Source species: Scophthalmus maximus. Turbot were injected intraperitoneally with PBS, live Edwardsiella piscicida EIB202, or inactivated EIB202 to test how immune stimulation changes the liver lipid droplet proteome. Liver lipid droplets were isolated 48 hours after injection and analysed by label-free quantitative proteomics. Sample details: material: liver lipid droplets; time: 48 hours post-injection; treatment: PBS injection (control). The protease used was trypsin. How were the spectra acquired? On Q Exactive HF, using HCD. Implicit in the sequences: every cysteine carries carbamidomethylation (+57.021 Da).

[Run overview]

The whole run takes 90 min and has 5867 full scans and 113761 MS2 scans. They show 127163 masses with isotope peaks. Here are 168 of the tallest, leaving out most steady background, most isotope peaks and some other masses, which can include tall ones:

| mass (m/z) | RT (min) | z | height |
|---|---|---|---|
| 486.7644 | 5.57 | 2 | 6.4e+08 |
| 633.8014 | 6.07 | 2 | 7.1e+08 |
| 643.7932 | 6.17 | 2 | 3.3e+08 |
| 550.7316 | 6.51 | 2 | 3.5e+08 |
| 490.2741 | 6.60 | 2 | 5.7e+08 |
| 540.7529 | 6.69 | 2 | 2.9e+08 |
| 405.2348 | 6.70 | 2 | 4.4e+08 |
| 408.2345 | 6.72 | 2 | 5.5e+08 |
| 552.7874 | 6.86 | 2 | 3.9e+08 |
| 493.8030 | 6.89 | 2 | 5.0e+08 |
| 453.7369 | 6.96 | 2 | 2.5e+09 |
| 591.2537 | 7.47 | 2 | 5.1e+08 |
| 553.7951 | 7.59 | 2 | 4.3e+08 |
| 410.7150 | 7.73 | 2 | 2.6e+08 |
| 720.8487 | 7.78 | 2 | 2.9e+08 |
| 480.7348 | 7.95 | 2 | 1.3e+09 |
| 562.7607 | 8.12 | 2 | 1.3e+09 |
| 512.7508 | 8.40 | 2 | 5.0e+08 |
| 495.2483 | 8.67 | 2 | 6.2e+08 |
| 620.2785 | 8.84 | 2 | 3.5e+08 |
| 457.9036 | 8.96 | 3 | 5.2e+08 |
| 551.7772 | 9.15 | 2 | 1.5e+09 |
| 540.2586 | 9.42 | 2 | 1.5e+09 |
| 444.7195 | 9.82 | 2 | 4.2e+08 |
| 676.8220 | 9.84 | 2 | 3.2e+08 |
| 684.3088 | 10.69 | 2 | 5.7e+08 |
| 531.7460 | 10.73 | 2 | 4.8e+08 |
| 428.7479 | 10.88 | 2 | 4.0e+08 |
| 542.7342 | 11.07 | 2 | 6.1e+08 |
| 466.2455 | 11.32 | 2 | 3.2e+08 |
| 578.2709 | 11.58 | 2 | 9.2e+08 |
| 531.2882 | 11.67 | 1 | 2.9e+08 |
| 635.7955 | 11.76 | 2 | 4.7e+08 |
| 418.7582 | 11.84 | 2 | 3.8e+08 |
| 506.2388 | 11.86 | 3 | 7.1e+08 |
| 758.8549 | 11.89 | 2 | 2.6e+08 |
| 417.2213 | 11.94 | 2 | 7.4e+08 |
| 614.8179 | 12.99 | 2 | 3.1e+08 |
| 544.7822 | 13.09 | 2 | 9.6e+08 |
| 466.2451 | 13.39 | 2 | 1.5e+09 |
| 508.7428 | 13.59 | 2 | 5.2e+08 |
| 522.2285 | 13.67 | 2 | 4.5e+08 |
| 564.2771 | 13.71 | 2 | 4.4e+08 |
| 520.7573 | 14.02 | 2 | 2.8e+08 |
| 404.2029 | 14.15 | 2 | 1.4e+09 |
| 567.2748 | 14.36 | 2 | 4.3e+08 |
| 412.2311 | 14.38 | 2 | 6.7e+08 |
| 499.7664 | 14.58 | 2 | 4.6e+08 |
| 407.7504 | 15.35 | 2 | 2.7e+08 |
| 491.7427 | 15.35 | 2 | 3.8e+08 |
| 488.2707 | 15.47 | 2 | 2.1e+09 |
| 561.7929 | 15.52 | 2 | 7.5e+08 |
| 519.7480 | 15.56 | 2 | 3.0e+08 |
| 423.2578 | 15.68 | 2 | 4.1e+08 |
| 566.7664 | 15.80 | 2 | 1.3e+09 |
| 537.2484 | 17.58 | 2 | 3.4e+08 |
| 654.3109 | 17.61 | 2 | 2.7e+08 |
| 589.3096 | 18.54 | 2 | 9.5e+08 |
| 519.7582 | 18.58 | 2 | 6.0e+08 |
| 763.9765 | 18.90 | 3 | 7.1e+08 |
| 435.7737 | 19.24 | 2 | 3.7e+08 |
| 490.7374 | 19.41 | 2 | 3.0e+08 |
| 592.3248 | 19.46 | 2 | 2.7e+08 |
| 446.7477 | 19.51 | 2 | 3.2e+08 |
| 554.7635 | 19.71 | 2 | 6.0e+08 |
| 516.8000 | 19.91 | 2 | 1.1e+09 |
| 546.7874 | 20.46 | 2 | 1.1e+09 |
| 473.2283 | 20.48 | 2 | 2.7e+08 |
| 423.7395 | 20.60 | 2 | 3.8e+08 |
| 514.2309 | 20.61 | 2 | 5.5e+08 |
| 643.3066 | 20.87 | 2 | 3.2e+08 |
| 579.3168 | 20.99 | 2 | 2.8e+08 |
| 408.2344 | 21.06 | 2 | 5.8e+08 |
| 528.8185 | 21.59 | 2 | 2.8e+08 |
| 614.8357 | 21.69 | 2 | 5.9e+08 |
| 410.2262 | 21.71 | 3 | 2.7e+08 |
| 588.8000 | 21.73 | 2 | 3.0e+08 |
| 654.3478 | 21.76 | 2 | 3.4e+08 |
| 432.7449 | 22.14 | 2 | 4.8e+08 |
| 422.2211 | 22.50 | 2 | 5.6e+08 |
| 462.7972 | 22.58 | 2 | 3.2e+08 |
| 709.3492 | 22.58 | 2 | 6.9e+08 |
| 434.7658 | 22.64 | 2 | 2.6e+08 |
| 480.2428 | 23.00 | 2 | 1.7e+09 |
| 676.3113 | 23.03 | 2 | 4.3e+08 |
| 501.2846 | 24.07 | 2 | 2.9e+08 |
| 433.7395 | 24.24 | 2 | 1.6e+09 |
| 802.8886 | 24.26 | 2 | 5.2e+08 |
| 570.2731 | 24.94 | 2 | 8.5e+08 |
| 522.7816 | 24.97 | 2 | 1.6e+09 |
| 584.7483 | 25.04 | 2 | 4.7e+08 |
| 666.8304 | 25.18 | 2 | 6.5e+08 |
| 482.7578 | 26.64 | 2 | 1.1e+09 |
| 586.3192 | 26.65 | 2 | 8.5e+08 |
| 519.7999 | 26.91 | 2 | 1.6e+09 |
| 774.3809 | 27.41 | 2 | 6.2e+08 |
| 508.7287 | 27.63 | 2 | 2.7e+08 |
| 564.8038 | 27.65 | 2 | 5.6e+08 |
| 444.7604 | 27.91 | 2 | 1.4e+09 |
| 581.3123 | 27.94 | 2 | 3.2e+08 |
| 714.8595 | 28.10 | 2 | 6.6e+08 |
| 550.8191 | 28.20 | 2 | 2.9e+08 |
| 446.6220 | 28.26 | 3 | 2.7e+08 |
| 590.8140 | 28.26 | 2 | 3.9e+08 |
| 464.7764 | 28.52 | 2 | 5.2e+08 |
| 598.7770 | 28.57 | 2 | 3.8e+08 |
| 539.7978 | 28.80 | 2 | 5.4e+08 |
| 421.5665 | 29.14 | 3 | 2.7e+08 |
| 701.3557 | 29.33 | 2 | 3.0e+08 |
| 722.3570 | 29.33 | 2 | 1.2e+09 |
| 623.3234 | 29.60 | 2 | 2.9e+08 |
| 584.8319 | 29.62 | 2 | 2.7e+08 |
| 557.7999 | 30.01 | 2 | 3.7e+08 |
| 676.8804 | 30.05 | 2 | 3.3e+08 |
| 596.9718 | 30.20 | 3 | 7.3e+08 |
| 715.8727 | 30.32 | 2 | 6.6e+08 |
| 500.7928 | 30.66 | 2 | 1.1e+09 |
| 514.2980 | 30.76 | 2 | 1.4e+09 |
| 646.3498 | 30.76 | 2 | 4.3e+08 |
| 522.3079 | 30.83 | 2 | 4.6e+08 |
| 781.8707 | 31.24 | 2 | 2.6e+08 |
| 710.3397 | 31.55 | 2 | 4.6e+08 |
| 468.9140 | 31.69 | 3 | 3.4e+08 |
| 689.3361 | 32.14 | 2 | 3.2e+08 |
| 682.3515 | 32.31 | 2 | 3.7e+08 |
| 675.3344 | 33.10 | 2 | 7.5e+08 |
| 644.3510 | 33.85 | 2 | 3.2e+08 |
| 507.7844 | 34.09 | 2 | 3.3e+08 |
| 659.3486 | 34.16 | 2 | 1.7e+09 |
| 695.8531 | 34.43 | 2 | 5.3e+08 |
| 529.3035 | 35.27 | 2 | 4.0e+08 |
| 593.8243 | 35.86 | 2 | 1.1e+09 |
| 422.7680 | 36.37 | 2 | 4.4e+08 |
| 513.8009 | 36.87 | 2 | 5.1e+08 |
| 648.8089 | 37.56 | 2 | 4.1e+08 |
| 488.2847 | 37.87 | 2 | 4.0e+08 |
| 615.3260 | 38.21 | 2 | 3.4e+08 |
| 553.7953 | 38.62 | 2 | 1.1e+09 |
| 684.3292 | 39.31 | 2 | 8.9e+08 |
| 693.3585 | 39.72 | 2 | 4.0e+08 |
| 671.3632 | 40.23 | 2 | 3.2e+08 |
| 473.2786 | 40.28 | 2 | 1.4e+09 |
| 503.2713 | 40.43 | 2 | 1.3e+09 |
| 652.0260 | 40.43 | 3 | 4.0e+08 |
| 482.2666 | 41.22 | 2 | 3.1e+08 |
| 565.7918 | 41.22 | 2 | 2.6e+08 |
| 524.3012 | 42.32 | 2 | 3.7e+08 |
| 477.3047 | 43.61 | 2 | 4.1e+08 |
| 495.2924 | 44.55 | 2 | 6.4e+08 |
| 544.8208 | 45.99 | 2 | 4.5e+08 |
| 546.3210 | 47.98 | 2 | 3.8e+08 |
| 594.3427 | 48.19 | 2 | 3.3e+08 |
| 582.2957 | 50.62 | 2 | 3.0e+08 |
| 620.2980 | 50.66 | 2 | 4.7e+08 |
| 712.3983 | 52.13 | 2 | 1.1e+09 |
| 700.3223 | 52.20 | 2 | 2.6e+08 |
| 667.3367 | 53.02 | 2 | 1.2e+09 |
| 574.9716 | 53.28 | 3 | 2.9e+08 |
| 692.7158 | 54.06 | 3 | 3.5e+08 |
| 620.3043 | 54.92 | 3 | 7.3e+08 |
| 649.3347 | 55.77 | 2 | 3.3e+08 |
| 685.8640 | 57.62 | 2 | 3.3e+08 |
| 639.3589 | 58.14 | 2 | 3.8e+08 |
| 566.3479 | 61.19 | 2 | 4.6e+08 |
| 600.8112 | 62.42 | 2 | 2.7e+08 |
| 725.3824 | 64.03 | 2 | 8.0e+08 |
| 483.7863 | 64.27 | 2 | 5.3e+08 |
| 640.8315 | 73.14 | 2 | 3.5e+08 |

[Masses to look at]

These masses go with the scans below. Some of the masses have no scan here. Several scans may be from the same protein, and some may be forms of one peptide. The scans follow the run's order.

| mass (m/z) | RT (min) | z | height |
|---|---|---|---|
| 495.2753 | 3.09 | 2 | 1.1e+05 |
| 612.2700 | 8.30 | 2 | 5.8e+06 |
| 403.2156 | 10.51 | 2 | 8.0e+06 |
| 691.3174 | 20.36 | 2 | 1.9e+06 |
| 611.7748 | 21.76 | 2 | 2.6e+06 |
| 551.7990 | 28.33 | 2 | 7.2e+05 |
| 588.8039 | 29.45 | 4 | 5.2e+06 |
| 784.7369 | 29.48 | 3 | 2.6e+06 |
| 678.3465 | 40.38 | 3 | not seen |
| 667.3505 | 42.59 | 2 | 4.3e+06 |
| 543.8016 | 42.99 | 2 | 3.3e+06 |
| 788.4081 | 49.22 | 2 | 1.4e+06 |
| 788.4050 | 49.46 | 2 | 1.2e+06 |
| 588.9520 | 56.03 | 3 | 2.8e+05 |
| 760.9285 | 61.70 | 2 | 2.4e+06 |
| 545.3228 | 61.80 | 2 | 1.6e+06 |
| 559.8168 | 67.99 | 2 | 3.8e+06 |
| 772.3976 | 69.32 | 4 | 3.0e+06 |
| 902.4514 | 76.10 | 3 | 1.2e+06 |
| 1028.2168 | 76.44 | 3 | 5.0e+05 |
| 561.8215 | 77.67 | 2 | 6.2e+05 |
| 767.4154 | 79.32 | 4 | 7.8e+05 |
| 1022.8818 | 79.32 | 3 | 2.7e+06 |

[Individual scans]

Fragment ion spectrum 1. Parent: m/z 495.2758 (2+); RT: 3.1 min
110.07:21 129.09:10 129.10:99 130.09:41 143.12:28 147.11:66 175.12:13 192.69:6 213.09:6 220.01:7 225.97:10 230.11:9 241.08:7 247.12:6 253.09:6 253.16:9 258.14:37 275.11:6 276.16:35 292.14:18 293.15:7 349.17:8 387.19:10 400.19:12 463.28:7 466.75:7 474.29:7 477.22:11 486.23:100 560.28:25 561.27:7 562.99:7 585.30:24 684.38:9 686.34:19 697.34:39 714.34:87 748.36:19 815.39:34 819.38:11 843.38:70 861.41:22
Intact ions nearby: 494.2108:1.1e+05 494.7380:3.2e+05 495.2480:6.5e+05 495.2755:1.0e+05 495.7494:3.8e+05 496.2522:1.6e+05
Peptide: no confident match

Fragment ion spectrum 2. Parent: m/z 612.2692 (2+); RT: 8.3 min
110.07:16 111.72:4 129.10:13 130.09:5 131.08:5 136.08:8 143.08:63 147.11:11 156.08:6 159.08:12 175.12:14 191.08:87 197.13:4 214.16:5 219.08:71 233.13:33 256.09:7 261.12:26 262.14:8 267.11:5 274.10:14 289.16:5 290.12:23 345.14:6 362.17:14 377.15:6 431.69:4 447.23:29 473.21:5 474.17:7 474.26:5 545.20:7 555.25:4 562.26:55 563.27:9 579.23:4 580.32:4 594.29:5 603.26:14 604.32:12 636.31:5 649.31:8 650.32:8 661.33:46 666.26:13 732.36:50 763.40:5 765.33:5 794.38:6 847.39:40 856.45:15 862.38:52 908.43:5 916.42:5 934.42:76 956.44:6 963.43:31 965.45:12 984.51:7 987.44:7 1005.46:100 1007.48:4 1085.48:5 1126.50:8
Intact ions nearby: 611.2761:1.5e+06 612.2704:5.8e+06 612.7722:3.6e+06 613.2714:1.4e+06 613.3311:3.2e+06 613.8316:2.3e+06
Peptide: SMASDAVDSANR
Assignment confidence: 99%
Source protein: Uncharacterized protein (F2P81_013154, A0A6A4SJK9)
Ion assignments: 131.08 = internal AS-CO; 159.08 = internal AS; 175.12 = y1; 191.08 = a2; 219.08 = b2; 256.09 = internal ASD-H2O; 274.10 = internal ASD; 289.16 = y2; 290.12 = b3; 345.14 = internal ASDA; 447.23 = y4; 474.17 = b5-H2O; 545.20 = b6-H2O; 562.26 = y5; 603.26 = precursor-H2O^2; 661.33 = y6; 732.36 = y7; 847.39 = y8; 934.42 = y9; 987.44 = y10-H2O; 1005.46 = y10

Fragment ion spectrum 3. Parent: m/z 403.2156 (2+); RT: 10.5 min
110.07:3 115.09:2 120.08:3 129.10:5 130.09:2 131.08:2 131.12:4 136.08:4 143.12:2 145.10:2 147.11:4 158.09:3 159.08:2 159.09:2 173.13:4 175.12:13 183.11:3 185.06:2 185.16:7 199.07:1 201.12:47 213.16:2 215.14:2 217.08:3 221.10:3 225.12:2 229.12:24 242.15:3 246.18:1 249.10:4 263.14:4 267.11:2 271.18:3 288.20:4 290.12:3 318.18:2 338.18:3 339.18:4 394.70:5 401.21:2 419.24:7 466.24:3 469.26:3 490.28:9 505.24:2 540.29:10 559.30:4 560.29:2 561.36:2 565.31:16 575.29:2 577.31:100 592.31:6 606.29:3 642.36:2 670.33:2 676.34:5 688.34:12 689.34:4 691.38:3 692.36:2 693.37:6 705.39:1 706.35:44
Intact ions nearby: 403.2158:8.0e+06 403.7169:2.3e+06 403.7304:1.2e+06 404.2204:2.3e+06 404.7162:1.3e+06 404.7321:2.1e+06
Peptide: VESAMLR
Assignment confidence: 99%
Source protein: Agmatinase (putative) (agmat, A0A2U9C527)
Ion assignments: 131.08 = internal SA-CO; 158.09 = y1-NH3; 159.08 = internal SA; 175.12 = y1; 199.07 = internal ES-H2O; 201.12 = a2; 217.08 = internal ES; 229.12 = b2; 271.18 = y2-NH3; 288.20 = y2; 290.12 = internal SAM; 419.24 = y3; 490.28 = y4; 559.30 = y5-H2O; 577.31 = y5; 688.34 = y6-H2O; 706.35 = y6

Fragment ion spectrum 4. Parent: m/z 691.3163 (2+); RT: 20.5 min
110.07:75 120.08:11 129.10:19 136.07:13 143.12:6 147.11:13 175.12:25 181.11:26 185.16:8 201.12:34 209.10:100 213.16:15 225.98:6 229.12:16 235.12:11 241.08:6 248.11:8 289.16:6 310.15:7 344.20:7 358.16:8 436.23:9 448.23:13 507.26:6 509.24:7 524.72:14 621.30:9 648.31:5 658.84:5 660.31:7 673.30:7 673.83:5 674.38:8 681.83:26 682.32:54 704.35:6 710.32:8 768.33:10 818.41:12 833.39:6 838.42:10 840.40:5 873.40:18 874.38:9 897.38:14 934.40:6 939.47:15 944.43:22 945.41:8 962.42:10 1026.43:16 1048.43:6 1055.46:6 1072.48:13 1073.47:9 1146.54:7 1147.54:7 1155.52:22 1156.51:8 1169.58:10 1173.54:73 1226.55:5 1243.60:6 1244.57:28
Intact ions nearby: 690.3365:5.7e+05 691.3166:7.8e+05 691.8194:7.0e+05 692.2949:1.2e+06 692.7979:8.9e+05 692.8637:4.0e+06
Peptide: HATQAYFDCLR
Assignment confidence: 99%
Source protein: Dehydrogenase/reductase SDR family member 7B (dhrs7b, A0A2U9CS04)
Ion assignments: 110.07 = imm(H); 120.08 = imm(F); 136.07 = imm(Y); 175.12 = y1; 181.11 = a2; 209.10 = b2; 310.15 = b3; 448.23 = y3; 509.24 = b5; 682.32 = precursor-H2O^2; 710.32 = y5; 873.40 = y6; 934.40 = b8; 944.43 = y7; 1055.46 = y8-NH3; 1072.48 = y8; 1155.52 = y9-H2O; 1156.51 = y9-NH3; 1173.54 = y9; 1226.55 = y10-H2O; 1244.57 = y10
Probable co-eluting peptide: DLEEEM[+15.9949]NAFNR [z=2] - 229.12 = b2; 289.16 = y2; 358.16 = b3; 436.23 = y3; 507.26 = y4; 621.30 = y5; 897.38 = y7; 1026.43 = y8

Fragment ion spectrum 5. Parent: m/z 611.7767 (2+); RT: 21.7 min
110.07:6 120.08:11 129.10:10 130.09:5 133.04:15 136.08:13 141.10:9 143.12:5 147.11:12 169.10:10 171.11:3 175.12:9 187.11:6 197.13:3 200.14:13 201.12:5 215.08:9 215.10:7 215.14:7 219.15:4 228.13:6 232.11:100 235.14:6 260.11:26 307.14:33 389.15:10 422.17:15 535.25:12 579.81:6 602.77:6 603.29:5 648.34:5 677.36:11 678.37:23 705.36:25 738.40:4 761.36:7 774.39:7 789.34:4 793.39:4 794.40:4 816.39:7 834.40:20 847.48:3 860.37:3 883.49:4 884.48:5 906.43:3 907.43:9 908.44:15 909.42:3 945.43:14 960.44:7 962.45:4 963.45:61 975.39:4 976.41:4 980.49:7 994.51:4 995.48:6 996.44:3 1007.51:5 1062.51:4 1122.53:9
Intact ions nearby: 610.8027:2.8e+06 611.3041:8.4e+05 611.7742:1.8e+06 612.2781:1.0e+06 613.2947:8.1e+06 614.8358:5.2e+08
Peptide: CVEEGLLDCK
Assignment confidence: 99%
Source protein: Agmatinase (putative) (agmat, A0A2U9C527)
Ion assignments: 129.10 = y1-H2O; 130.09 = y1-NH3; 133.04 = a1; 143.12 = internal GL-CO; 147.11 = y1; 171.11 = internal GL; 232.11 = a2; 260.11 = b2; 307.14 = y2; 389.15 = b3; 422.17 = y3; 535.25 = y4; 602.77 = precursor-H2O^2; 648.34 = y5; 705.36 = y6; 816.39 = y7-H2O; 834.40 = y7; 945.43 = y8-H2O; 963.45 = y8; 1062.51 = y9

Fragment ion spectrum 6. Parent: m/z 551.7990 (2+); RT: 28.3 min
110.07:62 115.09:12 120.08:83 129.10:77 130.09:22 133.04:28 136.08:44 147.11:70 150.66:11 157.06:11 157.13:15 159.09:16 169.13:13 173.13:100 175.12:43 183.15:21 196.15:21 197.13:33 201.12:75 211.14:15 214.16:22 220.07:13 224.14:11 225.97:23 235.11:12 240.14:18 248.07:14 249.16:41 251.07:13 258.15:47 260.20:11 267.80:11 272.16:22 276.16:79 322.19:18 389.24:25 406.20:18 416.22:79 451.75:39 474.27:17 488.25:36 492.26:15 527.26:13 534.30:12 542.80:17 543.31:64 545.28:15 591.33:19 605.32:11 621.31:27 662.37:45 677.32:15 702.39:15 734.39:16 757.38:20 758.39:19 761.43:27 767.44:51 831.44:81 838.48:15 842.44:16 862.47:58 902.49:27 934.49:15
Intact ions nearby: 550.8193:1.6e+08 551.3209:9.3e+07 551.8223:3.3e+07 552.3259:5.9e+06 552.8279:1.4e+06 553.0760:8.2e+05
Peptide: SLAPLM[+15.9949]AEVR
Assignment confidence: 99%
Source protein: Agmatinase (putative) (agmat, A0A2U9C527)
Ion assignments: 173.13 = a2; 175.12 = y1; 201.12 = b2; 272.16 = b3; 416.22 = y7^2; 451.75 = y8^2; 474.27 = y4; 542.80 = precursor-H2O^2; 621.31 = y5; 734.39 = y6; 767.44 = y7-CH4SO; 831.44 = y7; 902.49 = y8

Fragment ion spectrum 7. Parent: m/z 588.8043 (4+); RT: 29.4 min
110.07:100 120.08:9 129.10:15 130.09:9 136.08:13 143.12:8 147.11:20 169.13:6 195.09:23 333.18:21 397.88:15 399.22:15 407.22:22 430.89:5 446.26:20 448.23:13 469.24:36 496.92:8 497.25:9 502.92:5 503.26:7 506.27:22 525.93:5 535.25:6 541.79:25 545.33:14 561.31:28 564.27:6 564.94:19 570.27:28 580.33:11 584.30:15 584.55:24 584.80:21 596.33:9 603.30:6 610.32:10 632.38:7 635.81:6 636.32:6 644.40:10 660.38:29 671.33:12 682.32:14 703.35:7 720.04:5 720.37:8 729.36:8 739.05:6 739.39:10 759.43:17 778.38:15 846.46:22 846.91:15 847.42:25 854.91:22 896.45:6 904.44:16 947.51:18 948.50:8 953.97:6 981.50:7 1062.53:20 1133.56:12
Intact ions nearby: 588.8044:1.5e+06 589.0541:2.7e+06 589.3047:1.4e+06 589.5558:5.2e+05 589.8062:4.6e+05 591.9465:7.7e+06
Peptide: HGPVGLVHVDAHADTSDVVLGEK
Assignment confidence: 99%
Source protein: Agmatinase (putative) (agmat, A0A2U9C527)
Ion assignments: 110.07 = imm(H); 129.10 = y1-H2O; 130.09 = y1-NH3; 147.11 = y1; 195.09 = b2; 333.18 = y3; 399.22 = b8^2; 407.22 = b12^3; 430.89 = b13^3; 446.26 = y4; 448.23 = b5; 469.24 = b14^3; 502.92 = b15^3; 503.26 = b15^3 13C; 506.27 = b10^2; 541.79 = b11^2; 545.33 = y5; 561.31 = b6; 564.94 = y16^3; 570.27 = b17^3; 584.30 = precursor-H2O^4; 584.55 = precursor-NH3^4; 584.80 = precursor-NH3^4 13C; 603.30 = b18^3; 610.32 = b12^2; 632.38 = a7; 635.81 = y12^2; 636.32 = b19^3; 644.40 = y6; 660.38 = b7; 671.33 = y13^2; 703.35 = b14^2; 720.04 = y21^3; 720.37 = y21^3 13C; 739.05 = y22^3; 739.39 = y22^3 13C; 759.43 = y7; 778.38 = y15^2; 846.46 = y8; 846.91 = y16^2; 847.42 = y16^2 13C; 854.91 = b17^2; 896.45 = y17^2; 904.44 = b18^2; 947.51 = y9; 953.97 = b19^2; 981.50 = y19^2; 1062.53 = y10; 1133.56 = y11

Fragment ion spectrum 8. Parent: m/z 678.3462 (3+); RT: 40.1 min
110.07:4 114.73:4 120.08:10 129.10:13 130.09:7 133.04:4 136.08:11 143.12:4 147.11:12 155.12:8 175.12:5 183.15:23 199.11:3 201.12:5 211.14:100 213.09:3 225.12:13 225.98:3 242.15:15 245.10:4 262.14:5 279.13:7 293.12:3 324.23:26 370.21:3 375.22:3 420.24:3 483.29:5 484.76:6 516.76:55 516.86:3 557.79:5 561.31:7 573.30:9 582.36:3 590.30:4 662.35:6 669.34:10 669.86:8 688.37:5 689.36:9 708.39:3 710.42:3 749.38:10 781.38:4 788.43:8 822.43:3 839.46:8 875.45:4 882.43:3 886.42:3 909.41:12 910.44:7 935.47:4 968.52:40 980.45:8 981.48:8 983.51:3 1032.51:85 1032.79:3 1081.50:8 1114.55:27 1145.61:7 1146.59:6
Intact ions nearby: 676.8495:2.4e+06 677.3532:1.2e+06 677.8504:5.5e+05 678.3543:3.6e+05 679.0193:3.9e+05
Peptide: LQQLVQELTACSTGTQQK
Assignment confidence: 99%
Source protein: Dehydrogenase/reductase SDR family member 7B (dhrs7b, A0A2U9CS04)
Ion assignments: 129.10 = y1-H2O; 130.09 = y1-NH3; 133.04 = imm(C(cam)); 147.11 = y1; 225.12 = b2-NH3; 242.15 = b2; 370.21 = b3; 483.29 = b4; 582.36 = b5; 662.35 = y6; 710.42 = b6; 749.38 = y7; 822.43 = b7-NH3; 839.46 = b7; 909.41 = y8; 980.45 = y9; 1081.50 = y10

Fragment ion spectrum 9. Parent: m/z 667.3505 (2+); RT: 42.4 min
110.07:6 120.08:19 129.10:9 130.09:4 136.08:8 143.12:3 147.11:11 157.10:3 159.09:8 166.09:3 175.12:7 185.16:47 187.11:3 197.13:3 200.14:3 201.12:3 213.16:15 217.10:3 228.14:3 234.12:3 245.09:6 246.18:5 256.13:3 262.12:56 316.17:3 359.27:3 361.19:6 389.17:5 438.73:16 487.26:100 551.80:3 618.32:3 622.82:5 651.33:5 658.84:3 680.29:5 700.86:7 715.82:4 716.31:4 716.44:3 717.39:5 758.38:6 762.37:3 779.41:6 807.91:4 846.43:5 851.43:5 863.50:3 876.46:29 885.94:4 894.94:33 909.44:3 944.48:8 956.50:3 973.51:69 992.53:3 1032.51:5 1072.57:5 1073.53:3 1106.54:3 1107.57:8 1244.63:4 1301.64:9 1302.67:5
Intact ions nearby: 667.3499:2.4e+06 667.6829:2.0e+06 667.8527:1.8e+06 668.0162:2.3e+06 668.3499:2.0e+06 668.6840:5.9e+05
Peptide: FNVPPSAEFVAR
Assignment confidence: 90%
Source protein: Agmatinase (putative) (agmat, A0A2U9C527)
Ion assignments: 120.08 = imm(F); 175.12 = y1; 197.13 = internal VP; 234.12 = a2; 245.09 = b2-NH3; 256.13 = internal PSA; 262.12 = b2; 361.19 = b3; 438.73 = y8^2; 487.26 = y9^2; 658.84 = precursor-NH3^2; 762.37 = y7-NH3; 779.41 = y7; 876.46 = y8; 973.51 = y9
Probable co-eluting peptide: IVSSVDVGHDEFSAQALVK [z=3] - 147.11 = y1; 213.16 = b2; 246.18 = y2; 359.27 = y3; 863.50 = y8; 1107.57 = y10; 1244.63 = y11; 1301.64 = y12

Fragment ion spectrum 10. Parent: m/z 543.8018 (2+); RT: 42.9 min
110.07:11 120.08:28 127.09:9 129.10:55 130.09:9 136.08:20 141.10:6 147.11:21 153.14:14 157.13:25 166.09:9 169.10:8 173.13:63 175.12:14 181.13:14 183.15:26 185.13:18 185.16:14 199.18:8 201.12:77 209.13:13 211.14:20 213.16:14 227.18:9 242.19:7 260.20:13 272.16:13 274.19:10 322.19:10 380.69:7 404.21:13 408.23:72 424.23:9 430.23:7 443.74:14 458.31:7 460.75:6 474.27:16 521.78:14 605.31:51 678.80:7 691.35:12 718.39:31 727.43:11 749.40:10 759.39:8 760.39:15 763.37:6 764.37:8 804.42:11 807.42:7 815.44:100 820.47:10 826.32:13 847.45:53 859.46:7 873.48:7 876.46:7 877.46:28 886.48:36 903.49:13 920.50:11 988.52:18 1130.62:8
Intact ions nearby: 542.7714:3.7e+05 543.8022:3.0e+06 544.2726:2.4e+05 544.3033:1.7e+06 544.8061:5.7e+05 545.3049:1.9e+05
Against scan 6, the neutral mass is about 15.99 Da lighter. Shared peaks include that scan's b2, b3, y1 and y4. Moved by the same mass, divided by the ion's charge: scan 6's y5 to 605.31, y6 to 718.39, y7 to 815.44, y7^2 to 408.23, y8 to 886.48.
Peptide: SLAPLMAEVR
Assignment confidence: 99%
Source protein: Agmatinase (putative) (agmat, A0A2U9C527)
Ion assignments: 141.10 = internal AP-CO; 157.13 = internal LA-CO; 169.10 = internal AP; 173.13 = a2; 175.12 = y1; 183.15 = internal PL-CO; 185.13 = internal LA; 201.12 = b2; 211.14 = internal PL; 272.16 = b3; 274.19 = y2; 408.23 = y7^2; 443.74 = y8^2; 474.27 = y4; 605.31 = y5; 718.39 = y6; 815.44 = y7; 886.48 = y8

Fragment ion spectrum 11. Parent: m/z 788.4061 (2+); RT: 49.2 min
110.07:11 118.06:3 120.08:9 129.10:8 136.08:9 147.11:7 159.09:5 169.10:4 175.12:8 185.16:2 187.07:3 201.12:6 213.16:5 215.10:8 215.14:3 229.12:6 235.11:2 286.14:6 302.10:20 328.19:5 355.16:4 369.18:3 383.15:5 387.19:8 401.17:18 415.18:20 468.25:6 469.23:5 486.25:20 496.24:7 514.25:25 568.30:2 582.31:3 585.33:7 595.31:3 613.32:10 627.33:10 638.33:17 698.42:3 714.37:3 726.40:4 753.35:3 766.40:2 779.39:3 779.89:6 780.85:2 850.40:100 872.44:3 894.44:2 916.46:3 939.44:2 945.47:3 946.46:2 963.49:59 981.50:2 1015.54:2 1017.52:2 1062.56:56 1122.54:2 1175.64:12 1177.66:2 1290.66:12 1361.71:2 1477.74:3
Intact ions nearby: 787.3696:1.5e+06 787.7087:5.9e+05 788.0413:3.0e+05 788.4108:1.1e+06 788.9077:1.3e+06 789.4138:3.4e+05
Peptide: VN[+0.9840]ADIVLPDSQTFR
Assignment confidence: 98%
Source protein: Uncharacterized protein (F2P81_013154, A0A6A4SJK9)
Ion assignments: 120.08 = imm(F); 175.12 = y1; 185.16 = internal IV-CO; 187.07 = internal N[+0.9840]A; 201.12 = internal DI-CO; 213.16 = internal IV; 215.10 = b2; 229.12 = internal DI; 286.14 = b3; 302.10 = internal N[+0.9840]AD; 328.19 = internal DIV; 383.15 = b4-H2O; 401.17 = b4; 415.18 = internal N[+0.9840]ADI; 486.25 = a5; 496.24 = b5-H2O; 514.25 = b5; 585.33 = a6; 595.31 = b6-H2O; 613.32 = b6; 638.33 = y5; 726.40 = b7; 753.35 = y6; 779.39 = precursor-H2O^2; 779.89 = precursor-NH3^2; 850.40 = y7; 946.46 = y8-NH3; 963.49 = y8; 1062.56 = y9; 1175.64 = y10; 1290.66 = y11; 1361.71 = y12

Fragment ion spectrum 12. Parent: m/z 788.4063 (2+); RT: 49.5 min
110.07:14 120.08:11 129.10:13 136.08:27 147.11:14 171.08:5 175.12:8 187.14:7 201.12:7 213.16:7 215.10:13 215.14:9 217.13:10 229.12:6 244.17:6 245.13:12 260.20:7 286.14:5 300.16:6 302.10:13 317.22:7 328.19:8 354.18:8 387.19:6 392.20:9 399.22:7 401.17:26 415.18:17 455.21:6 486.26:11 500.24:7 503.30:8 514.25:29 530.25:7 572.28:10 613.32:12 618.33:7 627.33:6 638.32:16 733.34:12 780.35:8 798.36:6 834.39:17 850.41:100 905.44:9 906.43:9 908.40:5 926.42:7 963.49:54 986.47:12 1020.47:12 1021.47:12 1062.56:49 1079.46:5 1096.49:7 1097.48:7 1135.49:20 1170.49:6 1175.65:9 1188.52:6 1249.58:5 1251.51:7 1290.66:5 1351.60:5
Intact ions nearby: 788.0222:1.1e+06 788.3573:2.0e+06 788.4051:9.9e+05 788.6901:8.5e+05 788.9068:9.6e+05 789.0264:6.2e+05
Same precursor as scan 11 and at about the same time. Shared peaks include that scan's b6, y1, y5, y7, y8, y9, y10 and y11.
Peptide: VN[+0.9840]ADIVLPDSQTFR
Assignment confidence: 98%
Source protein: Uncharacterized protein (F2P81_013154, A0A6A4SJK9)
Ion assignments: 120.08 = imm(F); 175.12 = y1; 201.12 = internal DI-CO; 213.16 = internal IV; 215.10 = b2; 229.12 = internal DI; 286.14 = b3; 300.16 = internal ADI; 302.10 = internal N[+0.9840]AD; 328.19 = internal DIV; 399.22 = internal ADIV; 401.17 = b4; 415.18 = internal N[+0.9840]ADI; 486.26 = a5; 514.25 = b5; 613.32 = b6; 638.32 = y5; 850.41 = y7; 963.49 = y8; 1062.56 = y9; 1175.65 = y10; 1290.66 = y11

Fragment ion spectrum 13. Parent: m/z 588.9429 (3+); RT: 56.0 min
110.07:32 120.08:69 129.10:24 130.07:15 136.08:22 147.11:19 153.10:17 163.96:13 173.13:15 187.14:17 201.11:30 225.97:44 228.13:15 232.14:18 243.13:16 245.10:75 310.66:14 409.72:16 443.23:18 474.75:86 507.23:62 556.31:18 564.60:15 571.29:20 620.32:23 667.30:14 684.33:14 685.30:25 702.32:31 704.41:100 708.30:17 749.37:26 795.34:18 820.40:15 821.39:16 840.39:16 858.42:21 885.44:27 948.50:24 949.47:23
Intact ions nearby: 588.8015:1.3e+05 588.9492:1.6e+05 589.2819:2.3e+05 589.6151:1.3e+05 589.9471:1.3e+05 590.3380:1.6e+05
Peptide: unidentified

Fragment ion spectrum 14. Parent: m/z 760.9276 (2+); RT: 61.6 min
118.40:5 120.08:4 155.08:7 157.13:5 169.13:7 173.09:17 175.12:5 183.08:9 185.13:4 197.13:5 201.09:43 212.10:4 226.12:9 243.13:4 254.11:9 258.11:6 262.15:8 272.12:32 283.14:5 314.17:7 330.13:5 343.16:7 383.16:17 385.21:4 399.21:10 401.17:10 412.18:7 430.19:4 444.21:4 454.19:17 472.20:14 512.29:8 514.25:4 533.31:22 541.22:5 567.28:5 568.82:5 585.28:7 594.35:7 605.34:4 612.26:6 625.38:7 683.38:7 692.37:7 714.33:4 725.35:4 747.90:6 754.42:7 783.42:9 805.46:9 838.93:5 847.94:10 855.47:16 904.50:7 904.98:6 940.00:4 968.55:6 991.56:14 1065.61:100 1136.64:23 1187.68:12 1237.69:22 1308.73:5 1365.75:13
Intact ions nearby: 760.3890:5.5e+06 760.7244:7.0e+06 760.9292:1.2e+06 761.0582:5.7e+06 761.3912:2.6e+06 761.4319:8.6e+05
Peptide: YGIPVSVISPGYIR
Assignment confidence: 90%
Source protein: Dehydrogenase/reductase SDR family member 7B (dhrs7b, A0A2U9CS04)
Ion assignments: 175.12 = y1; 605.34 = y5; 692.37 = y6; 805.46 = y7; 991.56 = y9; 1187.68 = y11
Probable co-eluting peptide: EAAEAIEAEGATAPLTELLHSR [z=3] - 201.09 = b2; 262.15 = y2; 272.12 = b3; 399.21 = y3; 401.17 = b4; 472.20 = b5; 512.29 = y4; 585.28 = b6; 625.38 = y5; 714.33 = b7; 754.42 = y6; 855.47 = y7; 968.55 = y8; 1065.61 = y9; 1136.64 = y10; 1237.69 = y11; 1308.73 = y12; 1365.75 = y13

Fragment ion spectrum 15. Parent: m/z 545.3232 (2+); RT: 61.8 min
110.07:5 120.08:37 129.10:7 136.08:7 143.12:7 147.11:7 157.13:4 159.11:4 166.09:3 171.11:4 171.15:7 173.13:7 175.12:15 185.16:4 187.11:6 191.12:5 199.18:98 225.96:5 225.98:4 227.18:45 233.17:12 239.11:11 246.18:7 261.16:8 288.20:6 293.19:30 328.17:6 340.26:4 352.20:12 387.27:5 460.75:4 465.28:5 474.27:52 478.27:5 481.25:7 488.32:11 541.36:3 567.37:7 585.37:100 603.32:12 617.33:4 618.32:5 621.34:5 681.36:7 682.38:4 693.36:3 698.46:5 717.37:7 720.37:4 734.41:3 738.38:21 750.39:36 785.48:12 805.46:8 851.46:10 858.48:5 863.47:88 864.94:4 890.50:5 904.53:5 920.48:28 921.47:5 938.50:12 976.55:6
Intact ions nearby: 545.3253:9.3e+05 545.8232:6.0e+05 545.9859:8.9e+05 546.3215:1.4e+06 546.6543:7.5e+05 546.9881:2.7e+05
Peptide: LILFEPMVK
Assignment confidence: 99%
Source protein: Uncharacterized protein (F2P81_013154, A0A6A4SJK9)
Ion assignments: 120.08 = imm(F); 129.10 = y1-H2O; 147.11 = y1; 199.18 = a2; 227.18 = b2; 233.17 = internal LF-CO; 246.18 = y2; 261.16 = internal LF; 328.17 = internal PMV; 340.26 = b3; 474.27 = y4; 603.32 = y5; 750.39 = y6; 863.47 = y7; 976.55 = y8
Probable co-eluting peptide: THLLTDGLSIPTVLR [z=3] - 175.12 = y1; 239.11 = b2; 288.20 = y2; 352.20 = b3; 387.27 = y3; 465.28 = b4; 488.32 = y4; 585.37 = y5; 681.36 = b6; 698.46 = y6; 738.38 = b7; 785.48 = y7; 851.46 = b8; 938.50 = b9

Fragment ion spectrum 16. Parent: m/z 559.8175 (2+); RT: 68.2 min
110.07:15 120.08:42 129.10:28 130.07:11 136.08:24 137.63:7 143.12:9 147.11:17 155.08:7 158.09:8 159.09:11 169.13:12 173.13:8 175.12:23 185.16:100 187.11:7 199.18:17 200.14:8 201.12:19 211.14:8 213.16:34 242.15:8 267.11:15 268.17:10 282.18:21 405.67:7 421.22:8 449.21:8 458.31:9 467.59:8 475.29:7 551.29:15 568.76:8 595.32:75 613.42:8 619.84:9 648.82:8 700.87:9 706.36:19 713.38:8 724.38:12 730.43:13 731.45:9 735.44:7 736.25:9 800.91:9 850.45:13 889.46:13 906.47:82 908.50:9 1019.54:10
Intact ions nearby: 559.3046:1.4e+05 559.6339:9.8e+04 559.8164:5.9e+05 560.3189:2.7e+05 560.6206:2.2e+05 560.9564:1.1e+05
Peptide: unknown

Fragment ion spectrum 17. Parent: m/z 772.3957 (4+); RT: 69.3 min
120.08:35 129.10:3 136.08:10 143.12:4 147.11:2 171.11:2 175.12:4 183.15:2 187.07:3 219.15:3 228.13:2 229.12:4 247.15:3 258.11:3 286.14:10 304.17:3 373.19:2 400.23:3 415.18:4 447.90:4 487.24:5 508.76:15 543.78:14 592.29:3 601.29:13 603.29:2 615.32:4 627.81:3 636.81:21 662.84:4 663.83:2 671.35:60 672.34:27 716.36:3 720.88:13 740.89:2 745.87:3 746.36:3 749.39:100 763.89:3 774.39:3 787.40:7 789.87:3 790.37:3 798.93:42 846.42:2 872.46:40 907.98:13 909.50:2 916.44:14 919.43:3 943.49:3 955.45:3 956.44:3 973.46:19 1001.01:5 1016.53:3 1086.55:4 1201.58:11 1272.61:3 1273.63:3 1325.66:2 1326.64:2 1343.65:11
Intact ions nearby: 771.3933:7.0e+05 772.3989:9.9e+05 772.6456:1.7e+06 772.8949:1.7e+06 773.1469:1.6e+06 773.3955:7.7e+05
Peptide: LPFQETAEGLDAAFVGVPIDTGTSNRPGAR
Assignment confidence: 70%
Lower-ranked matches: PLFQETAEGLDAAFVGVPIDTGTSNRPGAR 30%
The order of two neighbouring residues is in doubt.
Source protein: Agmatinase (putative) (agmat, A0A2U9C527), if the peptide is right
Ion assignments, assuming the first: 120.08 = imm(F); 143.12 = internal GL-CO; 171.11 = internal GL; 175.12 = y1; 183.15 = a2; 187.07 = internal EG; 219.15 = internal FV-CO; 229.12 = internal LD; 247.15 = internal FV; 258.11 = internal QE; 286.14 = internal GLD; 304.17 = internal FVG; 373.19 = internal PFQ; 400.23 = y4; 415.18 = internal EGLD; 447.90 = y13^3; 508.76 = y10^2; 615.32 = b5; 662.84 = y13-NH3^2; 671.35 = y13^2; 716.36 = b6; 720.88 = y14^2; 749.39 = y15^2; 787.40 = b7; 798.93 = y16^2; 872.46 = y17^2; 907.98 = y18^2; 916.44 = b8; 943.49 = y19^2; 955.45 = b9-H2O; 956.44 = b9-NH3; 973.46 = b9; 1001.01 = y20^2; 1016.53 = y10; 1086.55 = b10; 1201.58 = b11; 1272.61 = b12; 1326.64 = b13-NH3; 1343.65 = b13

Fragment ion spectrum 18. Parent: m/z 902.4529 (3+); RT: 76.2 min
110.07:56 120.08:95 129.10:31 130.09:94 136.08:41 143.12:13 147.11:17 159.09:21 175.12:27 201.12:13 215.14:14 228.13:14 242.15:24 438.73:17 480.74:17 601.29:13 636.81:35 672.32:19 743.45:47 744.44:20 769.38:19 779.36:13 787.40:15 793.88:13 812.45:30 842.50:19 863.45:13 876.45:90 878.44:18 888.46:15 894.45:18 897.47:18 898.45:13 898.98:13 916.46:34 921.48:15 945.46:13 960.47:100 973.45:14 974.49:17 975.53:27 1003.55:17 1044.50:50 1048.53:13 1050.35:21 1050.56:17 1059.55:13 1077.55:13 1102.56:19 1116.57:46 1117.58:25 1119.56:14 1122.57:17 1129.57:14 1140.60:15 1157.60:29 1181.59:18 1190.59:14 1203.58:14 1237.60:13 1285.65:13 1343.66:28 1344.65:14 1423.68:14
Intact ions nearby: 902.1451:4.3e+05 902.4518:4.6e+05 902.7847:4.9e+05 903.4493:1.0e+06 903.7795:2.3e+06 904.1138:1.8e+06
Peptide: LPFQETAEGLDAAFVGVPIDTGTSNR
Assignment confidence: 90%
Source protein: Agmatinase (putative) (agmat, A0A2U9C527)
Ion assignments: 120.08 = imm(F); 175.12 = y1; 480.74 = y9^2; 769.38 = b7-H2O; 787.40 = b7; 898.45 = b8-H2O; 916.46 = b8; 960.47 = y9; 973.45 = b9; 1059.55 = y10; 1116.57 = y11; 1343.66 = b13

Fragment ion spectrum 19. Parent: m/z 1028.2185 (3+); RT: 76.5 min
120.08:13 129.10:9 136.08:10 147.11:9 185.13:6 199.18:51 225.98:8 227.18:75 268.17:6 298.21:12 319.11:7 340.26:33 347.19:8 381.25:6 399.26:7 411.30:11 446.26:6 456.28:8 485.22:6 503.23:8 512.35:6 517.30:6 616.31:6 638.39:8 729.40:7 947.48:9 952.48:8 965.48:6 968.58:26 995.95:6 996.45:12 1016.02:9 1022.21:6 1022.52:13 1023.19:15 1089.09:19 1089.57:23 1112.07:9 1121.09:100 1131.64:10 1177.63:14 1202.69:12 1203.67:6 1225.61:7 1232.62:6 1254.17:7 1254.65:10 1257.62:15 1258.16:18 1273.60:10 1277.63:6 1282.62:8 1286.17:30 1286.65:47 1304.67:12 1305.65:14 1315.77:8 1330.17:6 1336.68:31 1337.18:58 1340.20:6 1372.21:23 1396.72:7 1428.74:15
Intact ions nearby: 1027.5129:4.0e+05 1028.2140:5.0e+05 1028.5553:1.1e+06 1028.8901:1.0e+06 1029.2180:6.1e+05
Peptide: IILATGCIPLTM[+15.9949]GGDHTIAYPILQAVAEK
Assignment confidence: 99%
Source protein: Agmatinase (putative) (agmat, A0A2U9C527)
Ion assignments: 129.10 = y1-H2O; 136.08 = imm(Y); 147.11 = y1; 185.13 = internal LA; 199.18 = a2; 227.18 = b2; 298.21 = internal ILA; 319.11 = internal TGC; 340.26 = b3; 347.19 = y3; 399.26 = internal ILAT; 411.30 = b4; 446.26 = y4; 512.35 = b5; 517.30 = y5; 729.40 = b7; 965.48 = y18^2; 968.58 = y9; 1016.02 = y19^2; 1022.21 = precursor-H2O^3; 1089.09 = y21-CH4SO^2; 1112.07 = y21-H2O^2; 1121.09 = y21^2; 1131.64 = y10; 1177.63 = y22^2; 1202.69 = y11; 1257.62 = y23^2; 1277.63 = y24-NH3^2; 1286.17 = y24^2; 1304.67 = y25-CH4SO^2; 1315.77 = y12; 1336.68 = y25^2; 1337.18 = y25^2 13C; 1340.20 = y26-CH4SO^2; 1372.21 = y26^2; 1396.72 = b14-H2O; 1428.74 = y27^2

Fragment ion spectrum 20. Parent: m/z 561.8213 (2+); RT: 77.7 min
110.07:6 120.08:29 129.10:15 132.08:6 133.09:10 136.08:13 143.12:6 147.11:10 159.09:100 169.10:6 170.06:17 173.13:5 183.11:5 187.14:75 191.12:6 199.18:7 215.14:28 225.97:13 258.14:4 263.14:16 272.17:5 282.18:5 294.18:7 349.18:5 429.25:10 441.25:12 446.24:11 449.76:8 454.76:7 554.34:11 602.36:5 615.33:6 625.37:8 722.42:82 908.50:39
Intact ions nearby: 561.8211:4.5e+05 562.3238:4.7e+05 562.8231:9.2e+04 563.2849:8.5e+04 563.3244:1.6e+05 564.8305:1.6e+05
Peptide: TLWPALFFK
Assignment confidence: 99%
Source protein: Dehydrogenase/reductase SDR family member 7B (dhrs7b, A0A2U9CS04)
Ion assignments: 120.08 = imm(F); 129.10 = y1-H2O; 147.11 = y1; 159.09 = imm(W); 169.10 = internal PA; 187.14 = a2; 215.14 = b2; 282.18 = internal PAL; 294.18 = y2; 429.25 = internal PALF; 441.25 = y3; 446.24 = y7-NH3^2; 454.76 = y7^2; 554.34 = y4; 625.37 = y5; 722.42 = y6; 908.50 = y7

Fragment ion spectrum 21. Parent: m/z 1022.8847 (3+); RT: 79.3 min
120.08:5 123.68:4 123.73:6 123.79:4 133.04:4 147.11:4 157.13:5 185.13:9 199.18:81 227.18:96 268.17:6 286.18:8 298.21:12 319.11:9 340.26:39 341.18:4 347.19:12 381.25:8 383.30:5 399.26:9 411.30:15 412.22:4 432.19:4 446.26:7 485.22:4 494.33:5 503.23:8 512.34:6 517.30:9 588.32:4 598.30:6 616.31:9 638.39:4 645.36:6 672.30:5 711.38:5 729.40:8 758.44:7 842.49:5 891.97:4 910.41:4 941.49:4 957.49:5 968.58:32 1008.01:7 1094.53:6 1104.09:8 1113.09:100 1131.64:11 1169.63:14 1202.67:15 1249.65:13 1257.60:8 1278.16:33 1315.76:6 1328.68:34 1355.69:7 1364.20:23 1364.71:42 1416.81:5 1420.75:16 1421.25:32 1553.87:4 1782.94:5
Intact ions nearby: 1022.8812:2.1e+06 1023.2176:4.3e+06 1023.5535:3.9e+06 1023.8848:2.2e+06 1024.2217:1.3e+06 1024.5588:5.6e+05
Compared with scan 19, this peptide measures about 16.00 Da lighter. Recurring here: scan 19's y1, y3, y4, y5, y9, y10, y11 and y12. Moved by the same mass, divided by the ion's charge: scan 19's y18^2 to 957.49, y19^2 to 1008.01, y21^2 to 1113.09, y22^2 to 1169.63, y23^2 to 1249.65.
Peptide: IILATGCIPLTMGGDHTIAYPILQAVAEK
Assignment confidence: 99%
Source protein: Agmatinase (putative) (agmat, A0A2U9C527)
Ion assignments: 133.04 = imm(C(cam)); 147.11 = y1; 157.13 = internal LA-CO; 185.13 = internal LA; 199.18 = a2; 227.18 = b2; 268.17 = internal LAT-H2O; 286.18 = internal LAT; 298.21 = internal ILA; 319.11 = internal TGC; 340.26 = b3; 347.19 = y3; 383.30 = a4; 399.26 = internal ILAT; 411.30 = b4; 432.19 = internal TGCI; 446.26 = y4; 494.33 = b5-H2O; 512.34 = b5; 517.30 = y5; 645.36 = y6; 711.38 = b7-H2O; 729.40 = b7; 758.44 = y7; 842.49 = b8; 891.97 = y17^2; 957.49 = y18^2; 968.58 = y9; 1008.01 = y19^2; 1104.09 = y21-H2O^2; 1113.09 = y21^2; 1131.64 = y10; 1169.63 = y22^2; 1202.67 = y11; 1249.65 = y23^2; 1278.16 = y24^2; 1315.76 = y12; 1328.68 = y25^2; 1355.69 = y26-NH3^2; 1364.20 = y26^2; 1364.71 = y26^2 13C; 1416.81 = y13; 1420.75 = y27^2; 1421.25 = y27^2 13C; 1553.87 = y14; 1782.94 = y17

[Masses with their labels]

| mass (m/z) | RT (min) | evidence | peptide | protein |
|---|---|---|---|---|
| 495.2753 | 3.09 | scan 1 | unassigned | - |
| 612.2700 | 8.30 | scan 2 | SMASDAVDSANR | Uncharacterized protein (A0A6A4SJK9) |
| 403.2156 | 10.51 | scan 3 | VESAMLR | agmat |
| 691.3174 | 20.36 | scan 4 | HATQAYFDCLR | dhrs7b |
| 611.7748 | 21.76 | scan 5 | CVEEGLLDCK | agmat |
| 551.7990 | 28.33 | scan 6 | SLAPLM[+15.9949]AEVR | agmat |
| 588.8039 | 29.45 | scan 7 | HGPVGLVHVDAHADTSDVVLGEK | agmat |
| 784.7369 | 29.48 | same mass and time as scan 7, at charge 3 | HGPVGLVHVDAHADTSDVVLGEK | agmat |
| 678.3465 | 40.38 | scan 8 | LQQLVQELTACSTGTQQK | dhrs7b |
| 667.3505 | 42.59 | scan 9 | FNVPPSAEFVAR | agmat |
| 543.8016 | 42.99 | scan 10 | SLAPLMAEVR | agmat |
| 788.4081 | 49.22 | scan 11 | VN[+0.9840]ADIVLPDSQTFR | Uncharacterized protein (A0A6A4SJK9) |
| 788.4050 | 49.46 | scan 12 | VN[+0.9840]ADIVLPDSQTFR | Uncharacterized protein (A0A6A4SJK9) |
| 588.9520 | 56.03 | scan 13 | unassigned | - |
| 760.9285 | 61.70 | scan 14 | YGIPVSVISPGYIR | dhrs7b |
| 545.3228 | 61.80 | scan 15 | LILFEPMVK | Uncharacterized protein (A0A6A4SJK9) |
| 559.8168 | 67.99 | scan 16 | unassigned | - |
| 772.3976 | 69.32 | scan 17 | LPFQETAEGLDAAFVGVPIDTGTSNRPGAR (uncertain) | agmat, if the peptide is right |
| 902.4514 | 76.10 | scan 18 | LPFQETAEGLDAAFVGVPIDTGTSNR | agmat |
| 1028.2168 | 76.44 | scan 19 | IILATGCIPLTM[+15.9949]GGDHTIAYPILQAVAEK | agmat |
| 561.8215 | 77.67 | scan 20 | TLWPALFFK | dhrs7b |
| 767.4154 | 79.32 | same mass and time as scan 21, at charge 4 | IILATGCIPLTMGGDHTIAYPILQAVAEK | agmat |
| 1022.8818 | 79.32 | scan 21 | IILATGCIPLTMGGDHTIAYPILQAVAEK | agmat |

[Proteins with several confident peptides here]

- Scans 2, 11, 12 and 15: 3 peptides of Uncharacterized protein (F2P81_013154, A0A6A4SJK9). These scans cover residues 96-104, 244-257 and 387-398 of its 669 residues.
- Scans 3, 5, 6, 7, 9, 10, 18, 19 and 21: 7 peptides of Agmatinase (putative) (agmat, A0A2U9C527). These scans cover residues 59-70, 80-105, 117-123, 165-216, 226-235 and 272-281 of its 370 residues. Scan 17 may belong here too.
- Scans 4, 8, 14 and 20: 4 peptides of Dehydrogenase/reductase SDR family member 7B (dhrs7b, A0A2U9CS04). These scans cover residues 74-91, 198-208, 214-227 and 288-296 of its 311 residues.